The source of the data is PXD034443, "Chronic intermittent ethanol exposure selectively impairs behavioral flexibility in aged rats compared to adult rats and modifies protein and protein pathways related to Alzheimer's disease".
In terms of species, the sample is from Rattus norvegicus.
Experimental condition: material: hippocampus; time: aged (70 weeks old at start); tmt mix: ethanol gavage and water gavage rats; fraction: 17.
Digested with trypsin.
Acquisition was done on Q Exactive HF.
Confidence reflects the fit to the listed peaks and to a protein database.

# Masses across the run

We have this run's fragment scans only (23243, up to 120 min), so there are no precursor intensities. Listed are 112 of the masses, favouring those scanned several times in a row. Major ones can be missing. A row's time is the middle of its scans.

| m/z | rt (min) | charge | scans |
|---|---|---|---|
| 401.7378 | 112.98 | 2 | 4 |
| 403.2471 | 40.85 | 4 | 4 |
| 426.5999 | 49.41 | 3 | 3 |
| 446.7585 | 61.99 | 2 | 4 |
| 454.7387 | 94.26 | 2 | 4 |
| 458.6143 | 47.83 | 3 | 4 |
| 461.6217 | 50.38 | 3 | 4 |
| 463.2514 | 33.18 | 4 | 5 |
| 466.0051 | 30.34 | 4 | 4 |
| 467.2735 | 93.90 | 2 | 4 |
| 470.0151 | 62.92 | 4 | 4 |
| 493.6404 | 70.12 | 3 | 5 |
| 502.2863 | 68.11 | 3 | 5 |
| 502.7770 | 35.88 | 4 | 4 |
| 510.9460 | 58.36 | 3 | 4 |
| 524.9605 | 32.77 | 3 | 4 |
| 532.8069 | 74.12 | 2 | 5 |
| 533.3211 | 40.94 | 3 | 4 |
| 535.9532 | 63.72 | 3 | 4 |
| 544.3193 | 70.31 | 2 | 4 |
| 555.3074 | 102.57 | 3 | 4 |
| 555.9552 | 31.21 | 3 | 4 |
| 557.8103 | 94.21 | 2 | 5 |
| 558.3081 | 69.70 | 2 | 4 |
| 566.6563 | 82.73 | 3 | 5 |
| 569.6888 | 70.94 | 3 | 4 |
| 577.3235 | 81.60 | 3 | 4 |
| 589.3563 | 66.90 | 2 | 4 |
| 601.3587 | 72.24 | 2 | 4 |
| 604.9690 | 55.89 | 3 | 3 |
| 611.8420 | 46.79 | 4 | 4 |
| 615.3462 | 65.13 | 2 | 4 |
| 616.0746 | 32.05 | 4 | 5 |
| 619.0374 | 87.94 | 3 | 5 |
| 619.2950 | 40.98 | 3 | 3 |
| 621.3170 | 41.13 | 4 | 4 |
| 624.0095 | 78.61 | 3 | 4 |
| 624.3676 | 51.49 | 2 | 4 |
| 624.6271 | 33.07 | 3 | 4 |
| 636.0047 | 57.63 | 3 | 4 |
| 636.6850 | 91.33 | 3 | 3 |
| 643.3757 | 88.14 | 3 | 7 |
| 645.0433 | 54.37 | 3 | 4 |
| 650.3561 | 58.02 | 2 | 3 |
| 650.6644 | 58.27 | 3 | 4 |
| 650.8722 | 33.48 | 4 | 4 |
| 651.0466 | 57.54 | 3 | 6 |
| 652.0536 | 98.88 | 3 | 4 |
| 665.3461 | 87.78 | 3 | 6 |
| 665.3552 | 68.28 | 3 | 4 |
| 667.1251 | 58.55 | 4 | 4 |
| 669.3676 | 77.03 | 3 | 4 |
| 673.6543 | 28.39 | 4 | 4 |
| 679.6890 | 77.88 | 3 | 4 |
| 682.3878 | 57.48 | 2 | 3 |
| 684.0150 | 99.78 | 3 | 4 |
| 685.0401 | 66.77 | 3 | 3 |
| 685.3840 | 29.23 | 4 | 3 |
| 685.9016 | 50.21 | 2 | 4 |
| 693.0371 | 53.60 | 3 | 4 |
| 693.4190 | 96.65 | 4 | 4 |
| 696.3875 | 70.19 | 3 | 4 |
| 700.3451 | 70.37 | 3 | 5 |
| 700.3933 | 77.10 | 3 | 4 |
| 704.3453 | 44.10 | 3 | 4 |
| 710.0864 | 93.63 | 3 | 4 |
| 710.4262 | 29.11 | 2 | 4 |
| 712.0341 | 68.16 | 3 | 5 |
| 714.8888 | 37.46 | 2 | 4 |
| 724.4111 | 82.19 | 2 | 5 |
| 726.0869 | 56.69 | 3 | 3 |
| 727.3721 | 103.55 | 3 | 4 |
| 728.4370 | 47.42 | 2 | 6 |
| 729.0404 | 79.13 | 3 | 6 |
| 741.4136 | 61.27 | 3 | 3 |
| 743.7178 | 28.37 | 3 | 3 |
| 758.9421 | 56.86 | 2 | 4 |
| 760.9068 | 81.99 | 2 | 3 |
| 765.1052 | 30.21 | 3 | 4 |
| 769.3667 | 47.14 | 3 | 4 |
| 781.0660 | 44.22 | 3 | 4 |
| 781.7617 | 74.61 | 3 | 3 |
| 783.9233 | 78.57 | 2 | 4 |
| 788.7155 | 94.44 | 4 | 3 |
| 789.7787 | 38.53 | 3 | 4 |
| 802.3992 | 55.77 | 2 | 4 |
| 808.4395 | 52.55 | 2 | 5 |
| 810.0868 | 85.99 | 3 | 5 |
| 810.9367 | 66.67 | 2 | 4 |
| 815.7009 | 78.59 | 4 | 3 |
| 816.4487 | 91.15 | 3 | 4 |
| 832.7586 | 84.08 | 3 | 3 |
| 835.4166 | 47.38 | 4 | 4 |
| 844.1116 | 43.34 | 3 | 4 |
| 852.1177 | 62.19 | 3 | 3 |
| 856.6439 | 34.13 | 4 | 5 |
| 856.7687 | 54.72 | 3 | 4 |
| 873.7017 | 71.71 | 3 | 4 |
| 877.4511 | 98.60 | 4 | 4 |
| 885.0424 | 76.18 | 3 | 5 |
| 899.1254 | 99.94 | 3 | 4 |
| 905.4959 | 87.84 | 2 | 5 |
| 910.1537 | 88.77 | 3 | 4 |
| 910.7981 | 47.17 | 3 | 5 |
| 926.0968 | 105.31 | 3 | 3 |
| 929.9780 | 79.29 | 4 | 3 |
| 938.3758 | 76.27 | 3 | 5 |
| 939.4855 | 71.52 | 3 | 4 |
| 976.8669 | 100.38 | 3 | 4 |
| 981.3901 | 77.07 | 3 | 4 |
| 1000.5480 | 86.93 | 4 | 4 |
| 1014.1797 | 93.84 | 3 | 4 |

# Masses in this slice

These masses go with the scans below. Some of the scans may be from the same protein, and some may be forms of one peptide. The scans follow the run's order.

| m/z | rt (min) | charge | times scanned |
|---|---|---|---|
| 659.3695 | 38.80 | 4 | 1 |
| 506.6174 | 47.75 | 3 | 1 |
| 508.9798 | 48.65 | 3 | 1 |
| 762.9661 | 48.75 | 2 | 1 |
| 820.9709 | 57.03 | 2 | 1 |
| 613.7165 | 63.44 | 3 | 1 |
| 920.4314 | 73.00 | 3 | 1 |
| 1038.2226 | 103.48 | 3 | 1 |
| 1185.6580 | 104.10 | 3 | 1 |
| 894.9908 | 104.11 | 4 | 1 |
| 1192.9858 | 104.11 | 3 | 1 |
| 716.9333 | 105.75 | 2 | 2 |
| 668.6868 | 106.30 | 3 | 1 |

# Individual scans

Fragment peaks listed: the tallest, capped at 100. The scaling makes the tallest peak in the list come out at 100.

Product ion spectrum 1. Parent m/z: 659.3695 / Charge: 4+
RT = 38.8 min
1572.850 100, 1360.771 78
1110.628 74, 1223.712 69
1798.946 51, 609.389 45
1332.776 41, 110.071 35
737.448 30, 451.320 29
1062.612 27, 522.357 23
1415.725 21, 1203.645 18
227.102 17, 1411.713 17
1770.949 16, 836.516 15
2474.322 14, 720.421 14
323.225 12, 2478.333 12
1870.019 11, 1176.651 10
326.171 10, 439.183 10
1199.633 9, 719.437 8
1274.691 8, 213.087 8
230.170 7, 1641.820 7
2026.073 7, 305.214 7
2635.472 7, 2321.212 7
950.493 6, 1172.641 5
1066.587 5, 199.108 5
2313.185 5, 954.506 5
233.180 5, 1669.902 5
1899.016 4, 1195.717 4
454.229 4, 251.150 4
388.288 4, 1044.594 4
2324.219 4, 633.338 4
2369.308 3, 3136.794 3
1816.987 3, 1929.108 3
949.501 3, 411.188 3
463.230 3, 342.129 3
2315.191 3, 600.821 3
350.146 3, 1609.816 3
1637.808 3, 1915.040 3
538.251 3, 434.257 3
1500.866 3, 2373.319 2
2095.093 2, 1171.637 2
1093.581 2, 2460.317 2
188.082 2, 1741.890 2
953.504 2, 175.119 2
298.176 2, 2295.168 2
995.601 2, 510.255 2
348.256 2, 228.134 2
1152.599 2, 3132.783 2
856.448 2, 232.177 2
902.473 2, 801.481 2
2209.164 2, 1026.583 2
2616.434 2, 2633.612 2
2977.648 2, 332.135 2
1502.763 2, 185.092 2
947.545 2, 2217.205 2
Best candidate: [TMTpro]-EK[TMTpro]EDLHPDPEVQSAK[TMTpro]
Conf.: 99%
Ion assignments:
110.071: imm(H)
185.092: int(PD-CO)
199.108: int(PE-CO)
213.087: int(PD)
227.102: int(PE)
228.134: int(VQ)
251.150: int(LH)
305.214: tag ion
326.171: int(PEV)
342.129: int(DPE)
350.146: int(HPD)
434.257: b1
439.183: int(PDPE)
451.320: y1
454.229: int(PEVQ)
463.230: int(DLHP)
522.357: y2
538.251: int(PDPEV)
609.389: y3
633.338: b11^3
719.437: y4-H2O
720.421: y4-NH3
737.448: y4
836.516: y5
947.545: y6-H2O
995.601: b3
1044.594: y7-H2O
1062.612: y7
1110.628: b4
1195.717: a5
1223.712: b5
1274.691: y9
1332.776: a6
1360.771: b6
1572.850: b8
1669.902: b9
1770.949: a10
1798.946: b10
2026.073: b12
2095.093: b13-H2O

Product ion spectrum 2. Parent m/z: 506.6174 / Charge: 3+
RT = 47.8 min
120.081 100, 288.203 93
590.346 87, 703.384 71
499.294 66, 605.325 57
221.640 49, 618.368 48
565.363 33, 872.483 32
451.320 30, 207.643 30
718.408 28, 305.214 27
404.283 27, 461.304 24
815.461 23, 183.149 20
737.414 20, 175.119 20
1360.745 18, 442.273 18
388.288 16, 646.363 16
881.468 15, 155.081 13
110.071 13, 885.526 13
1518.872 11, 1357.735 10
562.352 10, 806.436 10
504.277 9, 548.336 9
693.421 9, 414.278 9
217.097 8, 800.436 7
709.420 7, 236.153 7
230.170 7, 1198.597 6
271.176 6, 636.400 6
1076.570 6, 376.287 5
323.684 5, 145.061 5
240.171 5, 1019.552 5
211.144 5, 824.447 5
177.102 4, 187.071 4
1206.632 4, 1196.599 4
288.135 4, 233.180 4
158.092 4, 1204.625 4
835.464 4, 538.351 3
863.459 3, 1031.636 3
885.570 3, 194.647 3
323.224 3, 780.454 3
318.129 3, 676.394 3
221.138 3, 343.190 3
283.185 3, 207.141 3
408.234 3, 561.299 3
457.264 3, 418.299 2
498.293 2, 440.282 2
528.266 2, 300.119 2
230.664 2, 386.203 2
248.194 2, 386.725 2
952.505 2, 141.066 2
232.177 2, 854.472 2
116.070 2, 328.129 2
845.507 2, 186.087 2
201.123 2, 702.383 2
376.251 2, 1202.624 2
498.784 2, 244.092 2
Best candidate: [TMTpro]-HGFGPITTDIR
Conf.: 99%
Ion assignments:
110.071: imm(H)
120.081: imm(F)
155.081: int(GP)
158.092: y1-NH3
175.119: y1
183.149: int(PI-CO)
211.144: int(PI)
221.640: b1^2
271.176: y2-NH3
288.203: y2
300.119: int(TTD-H2O)
305.214: tag ion
318.129: int(TTD)
323.684: b3^2
343.190: b4-H2O^2
386.203: y3-NH3
408.234: y7^2
414.278: a1
442.273: b1
457.264: b6^2
498.784: b7-H2O^2
499.294: b2
504.277: y4
528.266: int(PITTD)
605.325: y5
618.368: a3
646.363: b3
703.384: b4
718.408: y6
800.436: b5
815.461: y7
854.472: y8-H2O
872.483: y8
1019.552: y9
1076.570: y10
Looks chimeric with: [TMTpro]-VGEFSGANK[TMTpro], charge 3, m/z 506.29; its peaks: y1 451.320, b2 461.304, y2 565.363, b3 590.346, y3 636.400, y4 693.421, b4 737.414, y5 780.454, b5 824.447, b6 881.468, b7 952.505

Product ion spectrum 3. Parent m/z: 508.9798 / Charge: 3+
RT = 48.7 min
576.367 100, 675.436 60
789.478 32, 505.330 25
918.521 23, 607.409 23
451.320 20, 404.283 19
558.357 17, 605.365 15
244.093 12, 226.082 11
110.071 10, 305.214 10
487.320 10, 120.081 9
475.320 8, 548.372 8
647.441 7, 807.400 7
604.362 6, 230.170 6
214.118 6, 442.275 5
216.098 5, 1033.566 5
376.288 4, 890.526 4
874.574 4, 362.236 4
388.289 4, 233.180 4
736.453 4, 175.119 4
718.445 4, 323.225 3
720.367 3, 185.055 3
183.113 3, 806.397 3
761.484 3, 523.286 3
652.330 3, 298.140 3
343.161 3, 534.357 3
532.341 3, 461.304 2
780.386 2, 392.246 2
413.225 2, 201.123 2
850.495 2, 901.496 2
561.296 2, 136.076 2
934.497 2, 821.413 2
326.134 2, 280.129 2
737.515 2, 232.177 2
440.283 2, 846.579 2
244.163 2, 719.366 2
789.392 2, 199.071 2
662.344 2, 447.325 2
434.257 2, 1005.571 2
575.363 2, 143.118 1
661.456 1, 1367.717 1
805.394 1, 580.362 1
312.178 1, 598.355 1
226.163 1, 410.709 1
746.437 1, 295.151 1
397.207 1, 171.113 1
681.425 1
Best candidate: [TMTpro]-VTAVNEVGK[TMTpro]
Conf.: 99%
Ion assignments:
143.118: int(AV-CO)
171.113: int(AV)
214.118: int(VN)
216.098: int(NE-CO)
226.082: int(NE-H2O)
226.163: y1^2
244.093: int(NE)
305.214: tag ion
343.161: int(VNE)
376.288: a1
404.283: b1
451.320: y1
487.320: b2-H2O
505.330: b2
548.372: a3
558.357: b3-H2O
576.367: b3
607.409: y3
647.441: a4
675.436: b4
718.445: y4-H2O
736.453: y4
761.484: a5
789.478: b5
850.495: y5
890.526: a6
901.496: b6-NH3
918.521: b6

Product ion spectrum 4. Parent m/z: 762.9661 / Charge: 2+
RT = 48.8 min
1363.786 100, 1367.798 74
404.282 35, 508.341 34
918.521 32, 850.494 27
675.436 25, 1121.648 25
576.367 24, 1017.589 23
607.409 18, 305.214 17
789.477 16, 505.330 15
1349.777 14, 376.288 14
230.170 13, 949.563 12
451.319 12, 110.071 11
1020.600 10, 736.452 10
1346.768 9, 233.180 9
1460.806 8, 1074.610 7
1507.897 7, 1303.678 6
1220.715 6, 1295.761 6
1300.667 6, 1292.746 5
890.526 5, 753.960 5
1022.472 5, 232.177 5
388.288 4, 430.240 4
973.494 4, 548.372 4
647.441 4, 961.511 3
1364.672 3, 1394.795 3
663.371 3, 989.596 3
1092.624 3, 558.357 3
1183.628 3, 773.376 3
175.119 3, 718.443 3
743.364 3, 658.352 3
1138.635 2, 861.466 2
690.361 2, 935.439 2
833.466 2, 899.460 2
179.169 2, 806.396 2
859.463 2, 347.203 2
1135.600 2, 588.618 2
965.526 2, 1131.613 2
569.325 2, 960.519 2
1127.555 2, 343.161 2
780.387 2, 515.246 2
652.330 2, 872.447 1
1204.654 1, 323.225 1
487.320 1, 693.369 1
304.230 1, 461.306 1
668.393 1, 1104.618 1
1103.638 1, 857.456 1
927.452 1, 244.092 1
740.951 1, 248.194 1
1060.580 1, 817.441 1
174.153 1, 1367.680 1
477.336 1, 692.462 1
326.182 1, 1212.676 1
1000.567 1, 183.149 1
The same neutral mass as scan 3, in a different charge state and at about the same time. The peaks in common include that scan's b3, b4, b5, b6, y1, y3, y4 and y5.
Best candidate: [TMTpro]-VTAVNEVGK[TMTpro]
Conf.: 99%
Ion assignments:
244.092: int(NE)
305.214: tag ion
343.161: int(VNE)
376.288: a1
404.282: b1
451.319: y1
477.336: a2
487.320: b2-H2O
505.330: b2
508.341: y2
548.372: a3
558.357: b3-H2O
576.367: b3
607.409: y3
647.441: a4
675.436: b4
718.443: y4-H2O
736.452: y4
753.960: prec-H2O^2
789.477: b5
833.466: y5-NH3
850.494: y5
890.526: a6
918.521: b6
949.563: y6
989.596: a7
1000.567: b7-NH3
1017.589: b7
1020.600: y7
1074.610: b8
1103.638: y8-H2O
1104.618: y8-NH3
1121.648: y8

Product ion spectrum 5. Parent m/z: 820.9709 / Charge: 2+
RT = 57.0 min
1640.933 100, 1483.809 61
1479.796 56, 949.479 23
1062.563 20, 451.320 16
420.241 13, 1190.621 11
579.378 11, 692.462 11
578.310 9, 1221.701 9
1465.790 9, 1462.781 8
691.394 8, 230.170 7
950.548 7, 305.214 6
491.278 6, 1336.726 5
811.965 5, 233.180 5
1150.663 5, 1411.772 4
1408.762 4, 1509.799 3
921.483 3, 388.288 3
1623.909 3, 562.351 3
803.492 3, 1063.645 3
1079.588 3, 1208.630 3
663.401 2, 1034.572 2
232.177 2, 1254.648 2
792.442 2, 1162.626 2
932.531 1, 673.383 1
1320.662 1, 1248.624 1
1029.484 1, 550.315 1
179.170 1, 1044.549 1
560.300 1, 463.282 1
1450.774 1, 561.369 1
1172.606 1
Best candidate: [TMTpro]-DASLEELQK[TMTpro]
Conf.: 99%
Ion assignments:
305.214: tag ion
420.241: b1
451.320: y1
463.282: a2
491.278: b2
550.315: a3
560.300: b3-H2O
561.369: y2-H2O
562.351: y2-NH3
578.310: b3
579.378: y2
663.401: a4
673.383: b4-H2O
691.394: b4
692.462: y3
803.492: y4-H2O
811.965: prec-H2O^2
921.483: a6
932.531: y5-H2O
949.479: b6
950.548: y5
1034.572: a7
1044.549: b7-H2O
1062.563: b7
1150.663: y7
1162.626: a8
1172.606: b8-H2O
1190.621: b8
1221.701: y8
1640.933: prec

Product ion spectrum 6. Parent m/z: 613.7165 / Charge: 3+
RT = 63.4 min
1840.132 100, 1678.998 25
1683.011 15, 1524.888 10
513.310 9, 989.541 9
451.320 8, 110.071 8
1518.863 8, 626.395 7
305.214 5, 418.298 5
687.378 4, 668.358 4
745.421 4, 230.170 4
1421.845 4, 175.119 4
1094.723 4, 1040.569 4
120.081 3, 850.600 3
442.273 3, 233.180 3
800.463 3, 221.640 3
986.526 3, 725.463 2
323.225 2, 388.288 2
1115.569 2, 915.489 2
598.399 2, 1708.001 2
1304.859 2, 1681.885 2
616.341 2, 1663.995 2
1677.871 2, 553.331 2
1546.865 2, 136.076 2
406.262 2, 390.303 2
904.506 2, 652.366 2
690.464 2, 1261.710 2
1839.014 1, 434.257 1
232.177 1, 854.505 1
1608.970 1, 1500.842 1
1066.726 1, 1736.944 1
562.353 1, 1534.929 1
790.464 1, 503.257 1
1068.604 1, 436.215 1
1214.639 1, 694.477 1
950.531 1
Best candidate: [TMTpro]-IK[TMTpro]PFPLVSSSR
Conf.: 90%
Ion assignments:
120.081: imm(F)
175.119: y1
305.214: tag ion
390.303: a1
418.298: b1
436.215: y4
745.421: y7
850.600: b2
989.541: y9
1066.726: a4
1094.723: b4
1304.859: b6
1421.845: y10

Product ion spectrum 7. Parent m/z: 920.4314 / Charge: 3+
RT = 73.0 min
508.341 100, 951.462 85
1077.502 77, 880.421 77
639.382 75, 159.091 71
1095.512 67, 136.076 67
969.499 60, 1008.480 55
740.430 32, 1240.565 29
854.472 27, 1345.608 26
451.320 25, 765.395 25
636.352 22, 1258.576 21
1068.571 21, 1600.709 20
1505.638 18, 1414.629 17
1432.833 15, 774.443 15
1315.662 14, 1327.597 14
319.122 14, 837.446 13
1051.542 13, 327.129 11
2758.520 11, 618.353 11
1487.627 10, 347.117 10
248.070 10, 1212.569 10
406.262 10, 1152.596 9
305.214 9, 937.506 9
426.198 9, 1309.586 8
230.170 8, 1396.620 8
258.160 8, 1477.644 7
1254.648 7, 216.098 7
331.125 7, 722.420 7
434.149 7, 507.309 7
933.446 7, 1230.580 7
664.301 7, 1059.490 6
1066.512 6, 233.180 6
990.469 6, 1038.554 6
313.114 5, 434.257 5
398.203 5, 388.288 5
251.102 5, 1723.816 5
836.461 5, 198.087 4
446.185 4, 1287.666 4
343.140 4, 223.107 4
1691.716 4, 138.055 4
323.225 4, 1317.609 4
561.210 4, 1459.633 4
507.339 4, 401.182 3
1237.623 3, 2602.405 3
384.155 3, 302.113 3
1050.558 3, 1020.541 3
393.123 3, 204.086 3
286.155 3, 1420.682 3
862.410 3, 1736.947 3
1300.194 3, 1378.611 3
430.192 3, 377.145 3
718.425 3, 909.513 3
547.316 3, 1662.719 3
Best candidate: [TMTpro]-TTEEDAGSYSC[Carbamidomethyl]WVDNTMGK[TMTpro]
Conf.: 99%
Ion assignments:
136.076: imm(Y)
159.091: imm(W)
198.087: int(NT-H2O)
216.098: int(NT)
223.107: int(SY-CO)
248.070: int(SC[Carbamidomethyl])
251.102: int(SY)
258.160: int(WV-CO)
286.155: int(WV)
305.214: tag ion
313.114: int(DNT-H2O)
319.122: int(C[Carbamidomethyl]W-CO)
331.125: int(DNT)
347.117: int(C[Carbamidomethyl]W)
401.182: int(WVD)
406.262: b1
430.192: int(VDNT)
434.149: int(SC[Carbamidomethyl]W)
446.185: int(C[Carbamidomethyl]WV)
451.320: y1
507.309: b2
508.341: y2
561.210: int(C[Carbamidomethyl]WVD)
636.352: b3
639.382: y3
722.420: y4-H2O
740.430: y4
765.395: b4
836.461: y5-H2O
837.446: y5-NH3
854.472: y5
862.410: b5-H2O
880.421: b5
933.446: b6-H2O
951.462: b6
969.499: y6
990.469: b7-H2O
1008.480: b7
1050.558: y7-H2O
1051.542: y7-NH3
1068.571: y7
1077.502: b8-H2O
1095.512: b8
1230.580: a9
1237.623: y8-NH3
1240.565: b9-H2O
1254.648: y8
1258.576: b9
1317.609: a10
1327.597: b10-H2O
1345.608: b10
1477.644: a11
1487.627: b11-H2O
1505.638: b11
1691.716: b12

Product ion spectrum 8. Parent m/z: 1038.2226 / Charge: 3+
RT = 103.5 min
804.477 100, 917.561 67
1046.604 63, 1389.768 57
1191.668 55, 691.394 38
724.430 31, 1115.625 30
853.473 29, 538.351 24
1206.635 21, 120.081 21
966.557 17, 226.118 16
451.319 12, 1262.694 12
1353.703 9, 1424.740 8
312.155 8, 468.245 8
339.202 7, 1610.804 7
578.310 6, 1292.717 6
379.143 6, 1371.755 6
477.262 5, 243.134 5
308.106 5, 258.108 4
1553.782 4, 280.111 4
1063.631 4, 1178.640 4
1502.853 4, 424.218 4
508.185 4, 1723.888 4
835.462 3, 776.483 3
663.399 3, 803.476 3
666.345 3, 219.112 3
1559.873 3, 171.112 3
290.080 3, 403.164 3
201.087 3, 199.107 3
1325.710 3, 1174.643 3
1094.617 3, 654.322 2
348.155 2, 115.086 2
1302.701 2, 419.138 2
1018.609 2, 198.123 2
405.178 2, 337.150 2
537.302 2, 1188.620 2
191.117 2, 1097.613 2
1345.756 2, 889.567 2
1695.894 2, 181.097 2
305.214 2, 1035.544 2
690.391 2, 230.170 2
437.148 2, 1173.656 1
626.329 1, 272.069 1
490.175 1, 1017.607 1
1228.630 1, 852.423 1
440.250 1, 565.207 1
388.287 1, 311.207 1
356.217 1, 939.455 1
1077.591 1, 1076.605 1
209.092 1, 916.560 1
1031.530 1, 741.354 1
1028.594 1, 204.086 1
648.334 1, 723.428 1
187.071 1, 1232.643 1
Best candidate: [TMTpro]-GDTLLLEC[Carbamidomethyl]FAEGLPTPQIEWSK[TMTpro]
Conf.: 99%
Ion assignments:
120.081: imm(F)
171.112: int(GL)
181.097: int(PT-H2O)
187.071: int(EG)
191.117: int(FA-CO)
198.123: int(PQ-CO)
199.107: int(PT)
201.087: int(AE)
219.112: int(FA)
226.118: int(PQ)
243.134: int(LE)
258.108: int(AEG)
272.069: int(EC[Carbamidomethyl]-H2O)
280.111: int(C[Carbamidomethyl]F-CO)
290.080: int(EC[Carbamidomethyl])
305.214: tag ion
308.106: int(C[Carbamidomethyl]F)
339.202: int(PQI)
348.155: int(FAE)
356.217: int(LLE)
379.143: int(C[Carbamidomethyl]FA)
403.164: int(LEC[Carbamidomethyl])
405.178: int(FAEG)
419.138: int(EC[Carbamidomethyl]F-H2O)
424.218: int(PTPQ)
437.148: int(EC[Carbamidomethyl]F)
440.250: int(TPQI)
451.319: y1
468.245: int(PQIE)
477.262: b2
508.185: int(EC[Carbamidomethyl]FA)
537.302: int(PTPQI)
538.351: y2
578.310: b3
654.322: int(PQIEW)
663.399: a4
666.345: int(PTPQIE)
691.394: b4
724.430: y3
741.354: int(PQIEWS)
776.483: a5
804.477: b5
835.462: y4-H2O
853.473: y4
889.567: a6
917.561: b6
966.557: y5
1018.609: a7
1028.594: b7-H2O
1046.604: b7
1076.605: y6-H2O
1077.591: y6-NH3
1094.617: y6
1173.656: y7-H2O
1174.643: y7-NH3
1178.640: a8
1188.620: b8-H2O
1191.668: y7
1206.635: b8
1292.717: y8
1325.710: a9
1353.703: b9
1371.755: y9-H2O
1389.768: y9
1424.740: b10
1502.853: y10
1553.782: b11
1559.873: y11
1610.804: b12
1695.894: a13
1723.888: b13

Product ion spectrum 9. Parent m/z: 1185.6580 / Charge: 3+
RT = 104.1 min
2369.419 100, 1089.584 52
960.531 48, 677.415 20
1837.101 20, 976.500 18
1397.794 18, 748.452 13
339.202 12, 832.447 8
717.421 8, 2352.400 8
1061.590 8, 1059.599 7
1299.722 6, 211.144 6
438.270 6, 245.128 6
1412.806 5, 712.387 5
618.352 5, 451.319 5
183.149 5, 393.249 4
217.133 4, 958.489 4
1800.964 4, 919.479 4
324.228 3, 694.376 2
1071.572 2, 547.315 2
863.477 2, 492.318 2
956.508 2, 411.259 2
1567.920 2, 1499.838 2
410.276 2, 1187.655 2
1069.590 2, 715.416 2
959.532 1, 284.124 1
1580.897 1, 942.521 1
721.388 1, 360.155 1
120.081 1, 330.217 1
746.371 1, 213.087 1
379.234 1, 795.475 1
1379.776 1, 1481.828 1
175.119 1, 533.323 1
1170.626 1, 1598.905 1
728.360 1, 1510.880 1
Best candidate: [TMTpro]-GGQAVDSGIPLLSVSDPFIPLQVPDAPEK[TMTpro]
Conf.: 99%
Ion assignments:
120.081: imm(F)
183.149: int(IP-CO)
211.144: int(IP)
213.087: int(DP)
217.133: int(PF-CO)
245.128: int(PF)
284.124: int(PDA)
324.228: int(IPL)
339.202: int(PLQ)
360.155: int(DPF)
411.259: int(PLLS)
438.270: int(PLQV)
451.319: y1
547.315: b3
618.352: b4
677.415: y3
717.421: b5
748.452: y4
832.447: b6
863.477: y5
919.479: b7
942.521: y6-H2O
958.489: b8-H2O
960.531: y6
976.500: b8
1059.599: y7
1061.590: a9
1071.572: b9-H2O
1089.584: b9
1170.626: y8-NH3
1187.655: y8
1299.722: b11
1379.776: y10-H2O
1397.794: y10
1412.806: b12
1481.828: b13-H2O
1499.838: b13
1510.880: y11
1580.897: b14-H2O
1598.905: b14
1800.964: b16

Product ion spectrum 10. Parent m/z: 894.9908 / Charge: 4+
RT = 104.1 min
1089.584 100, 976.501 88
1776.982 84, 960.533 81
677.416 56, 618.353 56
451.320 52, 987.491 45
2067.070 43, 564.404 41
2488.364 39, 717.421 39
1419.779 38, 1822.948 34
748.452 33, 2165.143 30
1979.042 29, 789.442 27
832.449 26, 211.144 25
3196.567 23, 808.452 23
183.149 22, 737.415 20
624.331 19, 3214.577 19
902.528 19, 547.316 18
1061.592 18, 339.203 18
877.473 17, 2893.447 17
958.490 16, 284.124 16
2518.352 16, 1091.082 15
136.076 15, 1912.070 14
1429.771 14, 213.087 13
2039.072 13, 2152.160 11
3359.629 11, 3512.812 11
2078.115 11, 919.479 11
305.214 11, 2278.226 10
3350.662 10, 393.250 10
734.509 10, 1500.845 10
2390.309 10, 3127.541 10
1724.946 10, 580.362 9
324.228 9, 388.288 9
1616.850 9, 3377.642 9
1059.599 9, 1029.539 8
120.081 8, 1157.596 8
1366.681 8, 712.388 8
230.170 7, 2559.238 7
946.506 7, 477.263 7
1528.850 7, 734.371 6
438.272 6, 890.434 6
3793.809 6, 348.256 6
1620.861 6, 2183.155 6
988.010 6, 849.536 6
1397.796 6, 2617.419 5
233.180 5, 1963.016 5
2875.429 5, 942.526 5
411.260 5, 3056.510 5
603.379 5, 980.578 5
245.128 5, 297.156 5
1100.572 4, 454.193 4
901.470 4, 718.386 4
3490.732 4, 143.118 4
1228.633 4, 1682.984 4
Compared with scan 9, the neutral mass is about 21.98 Da heavier. Shared peaks include that scan's b8, b9, y1, y3, y4, y6, y7 and y10. Shifted by that mass: that scan's b16 to 1822.948.
Best candidate: [TMTpro]-GGQAVDSGIPLLSVSDPFIPLQVPDAPEK[TMTpro] with a sodium ion in place of a proton (+21.982 Da); the site is not settled
Conf.: 90%
Ion assignments:
120.081: imm(F)
183.149: int(IP-CO)
211.144: int(IP)
213.087: int(PD)
245.128: int(PF)
284.124: int(PDA)
305.214: tag ion
324.228: int(IPL)
339.203: int(PLQ)
411.260: int(PLLS)
438.272: int(PLQV)
451.320: y1
547.316: b3
580.362: y2
618.353: b4
677.416: y3
717.421: b5
748.452: y4
832.449: b6
901.470: b7-H2O
919.479: b7
942.526: y6-H2O
946.506: y14^2
958.490: b8-H2O
960.533: y6
976.501: b8
1059.599: y7
1061.592: a9
1089.584: b9
1397.796: y10
1822.948: b16
1979.042: y15
2039.072: a18
2067.070: b18
2078.115: y16
2165.143: y17
2278.226: y18
2390.309: b21
2488.364: y20
2518.352: b22
2617.419: b23

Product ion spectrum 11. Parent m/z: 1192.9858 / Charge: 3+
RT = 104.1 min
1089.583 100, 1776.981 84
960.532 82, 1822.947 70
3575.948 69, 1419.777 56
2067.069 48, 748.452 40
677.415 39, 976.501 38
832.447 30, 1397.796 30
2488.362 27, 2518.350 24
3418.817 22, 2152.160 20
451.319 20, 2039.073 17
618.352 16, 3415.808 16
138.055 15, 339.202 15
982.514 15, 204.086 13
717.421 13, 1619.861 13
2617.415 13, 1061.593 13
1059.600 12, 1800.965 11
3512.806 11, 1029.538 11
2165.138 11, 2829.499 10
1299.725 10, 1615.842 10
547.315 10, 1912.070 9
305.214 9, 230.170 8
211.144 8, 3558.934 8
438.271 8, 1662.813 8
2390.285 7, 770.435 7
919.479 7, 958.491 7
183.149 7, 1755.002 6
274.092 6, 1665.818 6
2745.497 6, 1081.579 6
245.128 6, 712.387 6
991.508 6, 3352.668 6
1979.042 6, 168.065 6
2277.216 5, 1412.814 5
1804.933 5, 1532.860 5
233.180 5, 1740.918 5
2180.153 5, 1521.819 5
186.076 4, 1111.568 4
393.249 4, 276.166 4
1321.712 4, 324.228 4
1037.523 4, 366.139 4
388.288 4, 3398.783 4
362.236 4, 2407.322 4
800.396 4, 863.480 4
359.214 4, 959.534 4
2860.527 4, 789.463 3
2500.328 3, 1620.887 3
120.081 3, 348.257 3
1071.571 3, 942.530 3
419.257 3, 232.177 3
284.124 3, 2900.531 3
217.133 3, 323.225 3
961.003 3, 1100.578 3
Same neutral mass as scan 10, in a different charge state and at about the same time. Recurring here: scan 10's y3, y4, y6, y7, y10, y15, y17 and y20.
Best candidate: [TMTpro]-GGQAVDSGIPLLSVSDPFIPLQVPDAPEK[TMTpro] plus a sodium ion in place of a proton (+21.982 Da), site not determined
Conf.: 90%
Ion assignments:
120.081: imm(F)
183.149: int(IP-CO)
211.144: int(IP)
217.133: int(PF-CO)
245.128: int(PF)
284.124: int(PDA)
305.214: tag ion
324.228: int(IPL)
339.202: int(PLQ)
362.236: b1
419.257: b2
438.271: int(PLQV)
451.319: y1
547.315: b3
618.352: b4
677.415: y3
717.421: b5
748.452: y4
832.447: b6
863.480: y5
919.479: b7
942.530: y6-H2O
958.491: b8-H2O
960.532: y6
976.501: b8
1059.600: y7
1061.593: a9
1071.571: b9-H2O
1089.583: b9
1299.725: b11
1397.796: y10
1412.814: b12
1755.002: y13
1804.933: b16-H2O
1822.947: b16
1979.042: y15
2039.073: a18
2067.069: b18
2152.160: a19
2165.138: y17
2180.153: b19
2277.216: b20
2390.285: b21
2488.362: y20
2500.328: b22-H2O
2518.350: b22
2617.415: b23
2745.497: y23
2829.499: b25
2860.527: y24
2900.531: b26

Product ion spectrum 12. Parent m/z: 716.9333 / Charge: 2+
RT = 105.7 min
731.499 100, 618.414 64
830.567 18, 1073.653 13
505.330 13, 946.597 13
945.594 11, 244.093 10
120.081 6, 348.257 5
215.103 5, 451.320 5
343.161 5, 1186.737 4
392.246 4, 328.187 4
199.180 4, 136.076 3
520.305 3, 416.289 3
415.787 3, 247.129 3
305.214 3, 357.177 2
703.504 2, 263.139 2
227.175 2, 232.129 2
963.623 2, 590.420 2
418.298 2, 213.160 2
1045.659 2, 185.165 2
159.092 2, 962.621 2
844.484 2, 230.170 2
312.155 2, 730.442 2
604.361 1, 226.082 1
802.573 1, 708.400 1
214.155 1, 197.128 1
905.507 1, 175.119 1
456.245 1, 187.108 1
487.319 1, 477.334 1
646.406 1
Best candidate: [TMTpro]-SLLLVDQLID
Conf.: 99%
Ion assignments:
185.165: int(LV-CO)
187.108: int(VD-CO)
199.180: int(LL-CO)
213.160: int(LV)
215.103: int(VD)
227.175: int(LL)
244.093: int(DQ)
247.129: y2
305.214: tag ion
328.187: int(LVD)
343.161: int(VDQ)
357.177: int(DQL)
392.246: b1
456.245: int(LVDQ)
477.334: a2
487.319: b2-H2O
505.330: b2
590.420: a3
618.414: b3
703.504: a4
731.499: b4
802.573: a5
830.567: b5
945.594: b6
946.597: b6+i
1045.659: a7
1073.653: b7
1186.737: b8

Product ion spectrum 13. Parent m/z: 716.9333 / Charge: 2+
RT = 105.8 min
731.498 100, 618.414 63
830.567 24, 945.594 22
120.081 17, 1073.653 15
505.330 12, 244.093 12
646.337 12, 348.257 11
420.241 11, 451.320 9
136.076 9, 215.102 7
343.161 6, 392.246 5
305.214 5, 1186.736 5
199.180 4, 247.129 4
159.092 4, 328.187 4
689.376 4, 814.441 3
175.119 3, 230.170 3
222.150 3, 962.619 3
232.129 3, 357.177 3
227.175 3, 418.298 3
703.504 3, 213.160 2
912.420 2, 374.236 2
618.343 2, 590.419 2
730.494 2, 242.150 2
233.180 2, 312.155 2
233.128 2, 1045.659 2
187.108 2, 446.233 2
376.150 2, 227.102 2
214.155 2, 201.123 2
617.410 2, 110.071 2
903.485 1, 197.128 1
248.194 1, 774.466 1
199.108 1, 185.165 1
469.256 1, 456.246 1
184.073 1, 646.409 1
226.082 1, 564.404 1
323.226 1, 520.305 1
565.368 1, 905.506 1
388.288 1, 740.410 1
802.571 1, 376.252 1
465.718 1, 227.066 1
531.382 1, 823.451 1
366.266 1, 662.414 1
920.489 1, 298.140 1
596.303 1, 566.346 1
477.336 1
The same precursor as scan 12 and at about the same time. Recurring here: scan 12's b2, b3, b4, b5, b6, b7, b8 and y2.
Best candidate: [TMTpro]-SLLLVDQLID
Conf.: 99%
Ion assignments:
185.165: int(LV-CO)
187.108: int(VD-CO)
199.180: int(LL-CO)
213.160: int(LV)
214.155: int(QL-CO)
215.102: int(VD)
227.175: int(LL)
242.150: int(QL)
244.093: int(DQ)
247.129: y2
305.214: tag ion
328.187: int(LVD)
343.161: int(VDQ)
357.177: int(DQL)
392.246: b1
456.246: int(LVDQ)
477.336: a2
505.330: b2
590.419: a3
618.414: b3
703.504: a4
731.498: b4
802.571: a5
830.567: b5
945.594: b6
1045.659: a7
1073.653: b7
1186.736: b8

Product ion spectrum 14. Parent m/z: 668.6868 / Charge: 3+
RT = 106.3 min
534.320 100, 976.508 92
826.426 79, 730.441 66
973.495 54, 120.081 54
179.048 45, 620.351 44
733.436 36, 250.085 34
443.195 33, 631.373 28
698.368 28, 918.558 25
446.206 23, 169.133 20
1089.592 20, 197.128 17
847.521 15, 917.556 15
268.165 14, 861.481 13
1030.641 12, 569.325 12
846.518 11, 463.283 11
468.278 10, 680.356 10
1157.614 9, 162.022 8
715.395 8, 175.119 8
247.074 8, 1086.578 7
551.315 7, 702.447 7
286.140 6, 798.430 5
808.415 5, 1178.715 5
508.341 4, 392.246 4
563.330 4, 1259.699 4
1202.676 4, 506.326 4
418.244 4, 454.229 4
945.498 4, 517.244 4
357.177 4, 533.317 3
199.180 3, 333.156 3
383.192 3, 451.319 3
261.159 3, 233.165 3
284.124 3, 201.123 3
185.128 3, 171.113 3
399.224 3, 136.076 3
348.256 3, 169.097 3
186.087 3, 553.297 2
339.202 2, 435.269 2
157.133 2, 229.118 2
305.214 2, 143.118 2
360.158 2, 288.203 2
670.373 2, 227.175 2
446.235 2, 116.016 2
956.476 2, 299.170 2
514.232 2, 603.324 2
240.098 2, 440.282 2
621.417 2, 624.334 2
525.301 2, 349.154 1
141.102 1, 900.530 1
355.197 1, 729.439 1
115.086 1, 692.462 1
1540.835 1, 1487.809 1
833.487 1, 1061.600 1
Best candidate: [TMTpro]-SAAPVMDLLGLDAPVAC[Carbamidomethyl]
Conf.: 99%
Ion assignments:
179.048: y1
250.085: y2
268.165: int(APV)
284.124: int(DAP)
286.140: int(GLD)
305.214: tag ion
339.202: int(AAPV)
349.154: y3
357.177: int(GLDA)
360.158: int(MDL)
383.192: int(DAPV)
392.246: b1
399.224: int(DLLG)
443.195: int(PVMD)
446.206: y4
463.283: b2
506.326: a3
517.244: y5
534.320: b3
631.373: b4
702.447: a5
730.441: b5
833.487: a6
861.481: b6
976.508: b7
1061.600: a8
1089.592: b8
1202.676: b9
1259.699: b10
1487.809: b12
1540.835: b13-H2O

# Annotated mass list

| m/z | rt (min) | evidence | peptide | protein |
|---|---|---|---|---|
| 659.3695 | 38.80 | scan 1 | [TMTpro]-EK[TMTpro]EDLHPDPEVQSAK[TMTpro] | Chl1 |
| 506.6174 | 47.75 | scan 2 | [TMTpro]-HGFGPITTDIR | Msra |
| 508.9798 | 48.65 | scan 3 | [TMTpro]-VTAVNEVGK[TMTpro] | Chl1 |
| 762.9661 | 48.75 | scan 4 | [TMTpro]-VTAVNEVGK[TMTpro] | Chl1 |
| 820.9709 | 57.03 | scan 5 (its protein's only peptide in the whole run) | [TMTpro]-DASLEELQK[TMTpro] | Stmn3 (rests on one peptide) |
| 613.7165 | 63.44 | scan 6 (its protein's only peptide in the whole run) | [TMTpro]-IK[TMTpro]PFPLVSSSR | Arhgef26 (rests on one peptide) |
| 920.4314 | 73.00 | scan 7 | [TMTpro]-TTEEDAGSYSC[Carbamidomethyl]WVDNTMGK[TMTpro] | Chl1 |
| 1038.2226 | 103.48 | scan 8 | [TMTpro]-GDTLLLEC[Carbamidomethyl]FAEGLPTPQIEWSK[TMTpro] | Chl1 |
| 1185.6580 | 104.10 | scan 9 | [TMTpro]-GGQAVDSGIPLLSVSDPFIPLQVPDAPEK[TMTpro] | Aak1 |
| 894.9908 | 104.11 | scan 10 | [TMTpro]-GGQAVDSGIPLLSVSDPFIPLQVPDAPEK[TMTpro] and a sodium ion in place of a proton (+21.982 Da), position not fixed by the fragments | Aak1 |
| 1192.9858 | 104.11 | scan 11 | [TMTpro]-GGQAVDSGIPLLSVSDPFIPLQVPDAPEK[TMTpro] and a sodium ion in place of a proton (+21.982 Da), position not fixed by the fragments | Aak1 |
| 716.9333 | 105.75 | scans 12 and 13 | [TMTpro]-SLLLVDQLID | Aak1 |
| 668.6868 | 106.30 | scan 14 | [TMTpro]-SAAPVMDLLGLDAPVAC[Carbamidomethyl] | Smap2 |

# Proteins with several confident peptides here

- Scans 1, 3, 4, 7 and 8: 4 peptides of Neural cell adhesion molecule L1-like protein (Chl1, M0RC17). These scans cover residues 270-291, 499-517, 701-709 and 1131-1145 of its 1224 residues.
- Scans 9, 10, 11, 12 and 13: 2 peptides of AP2-associated protein kinase 1 (Aak1, P0C1X8). These scans cover residues 763-791 and 952-961 of its 962 residues.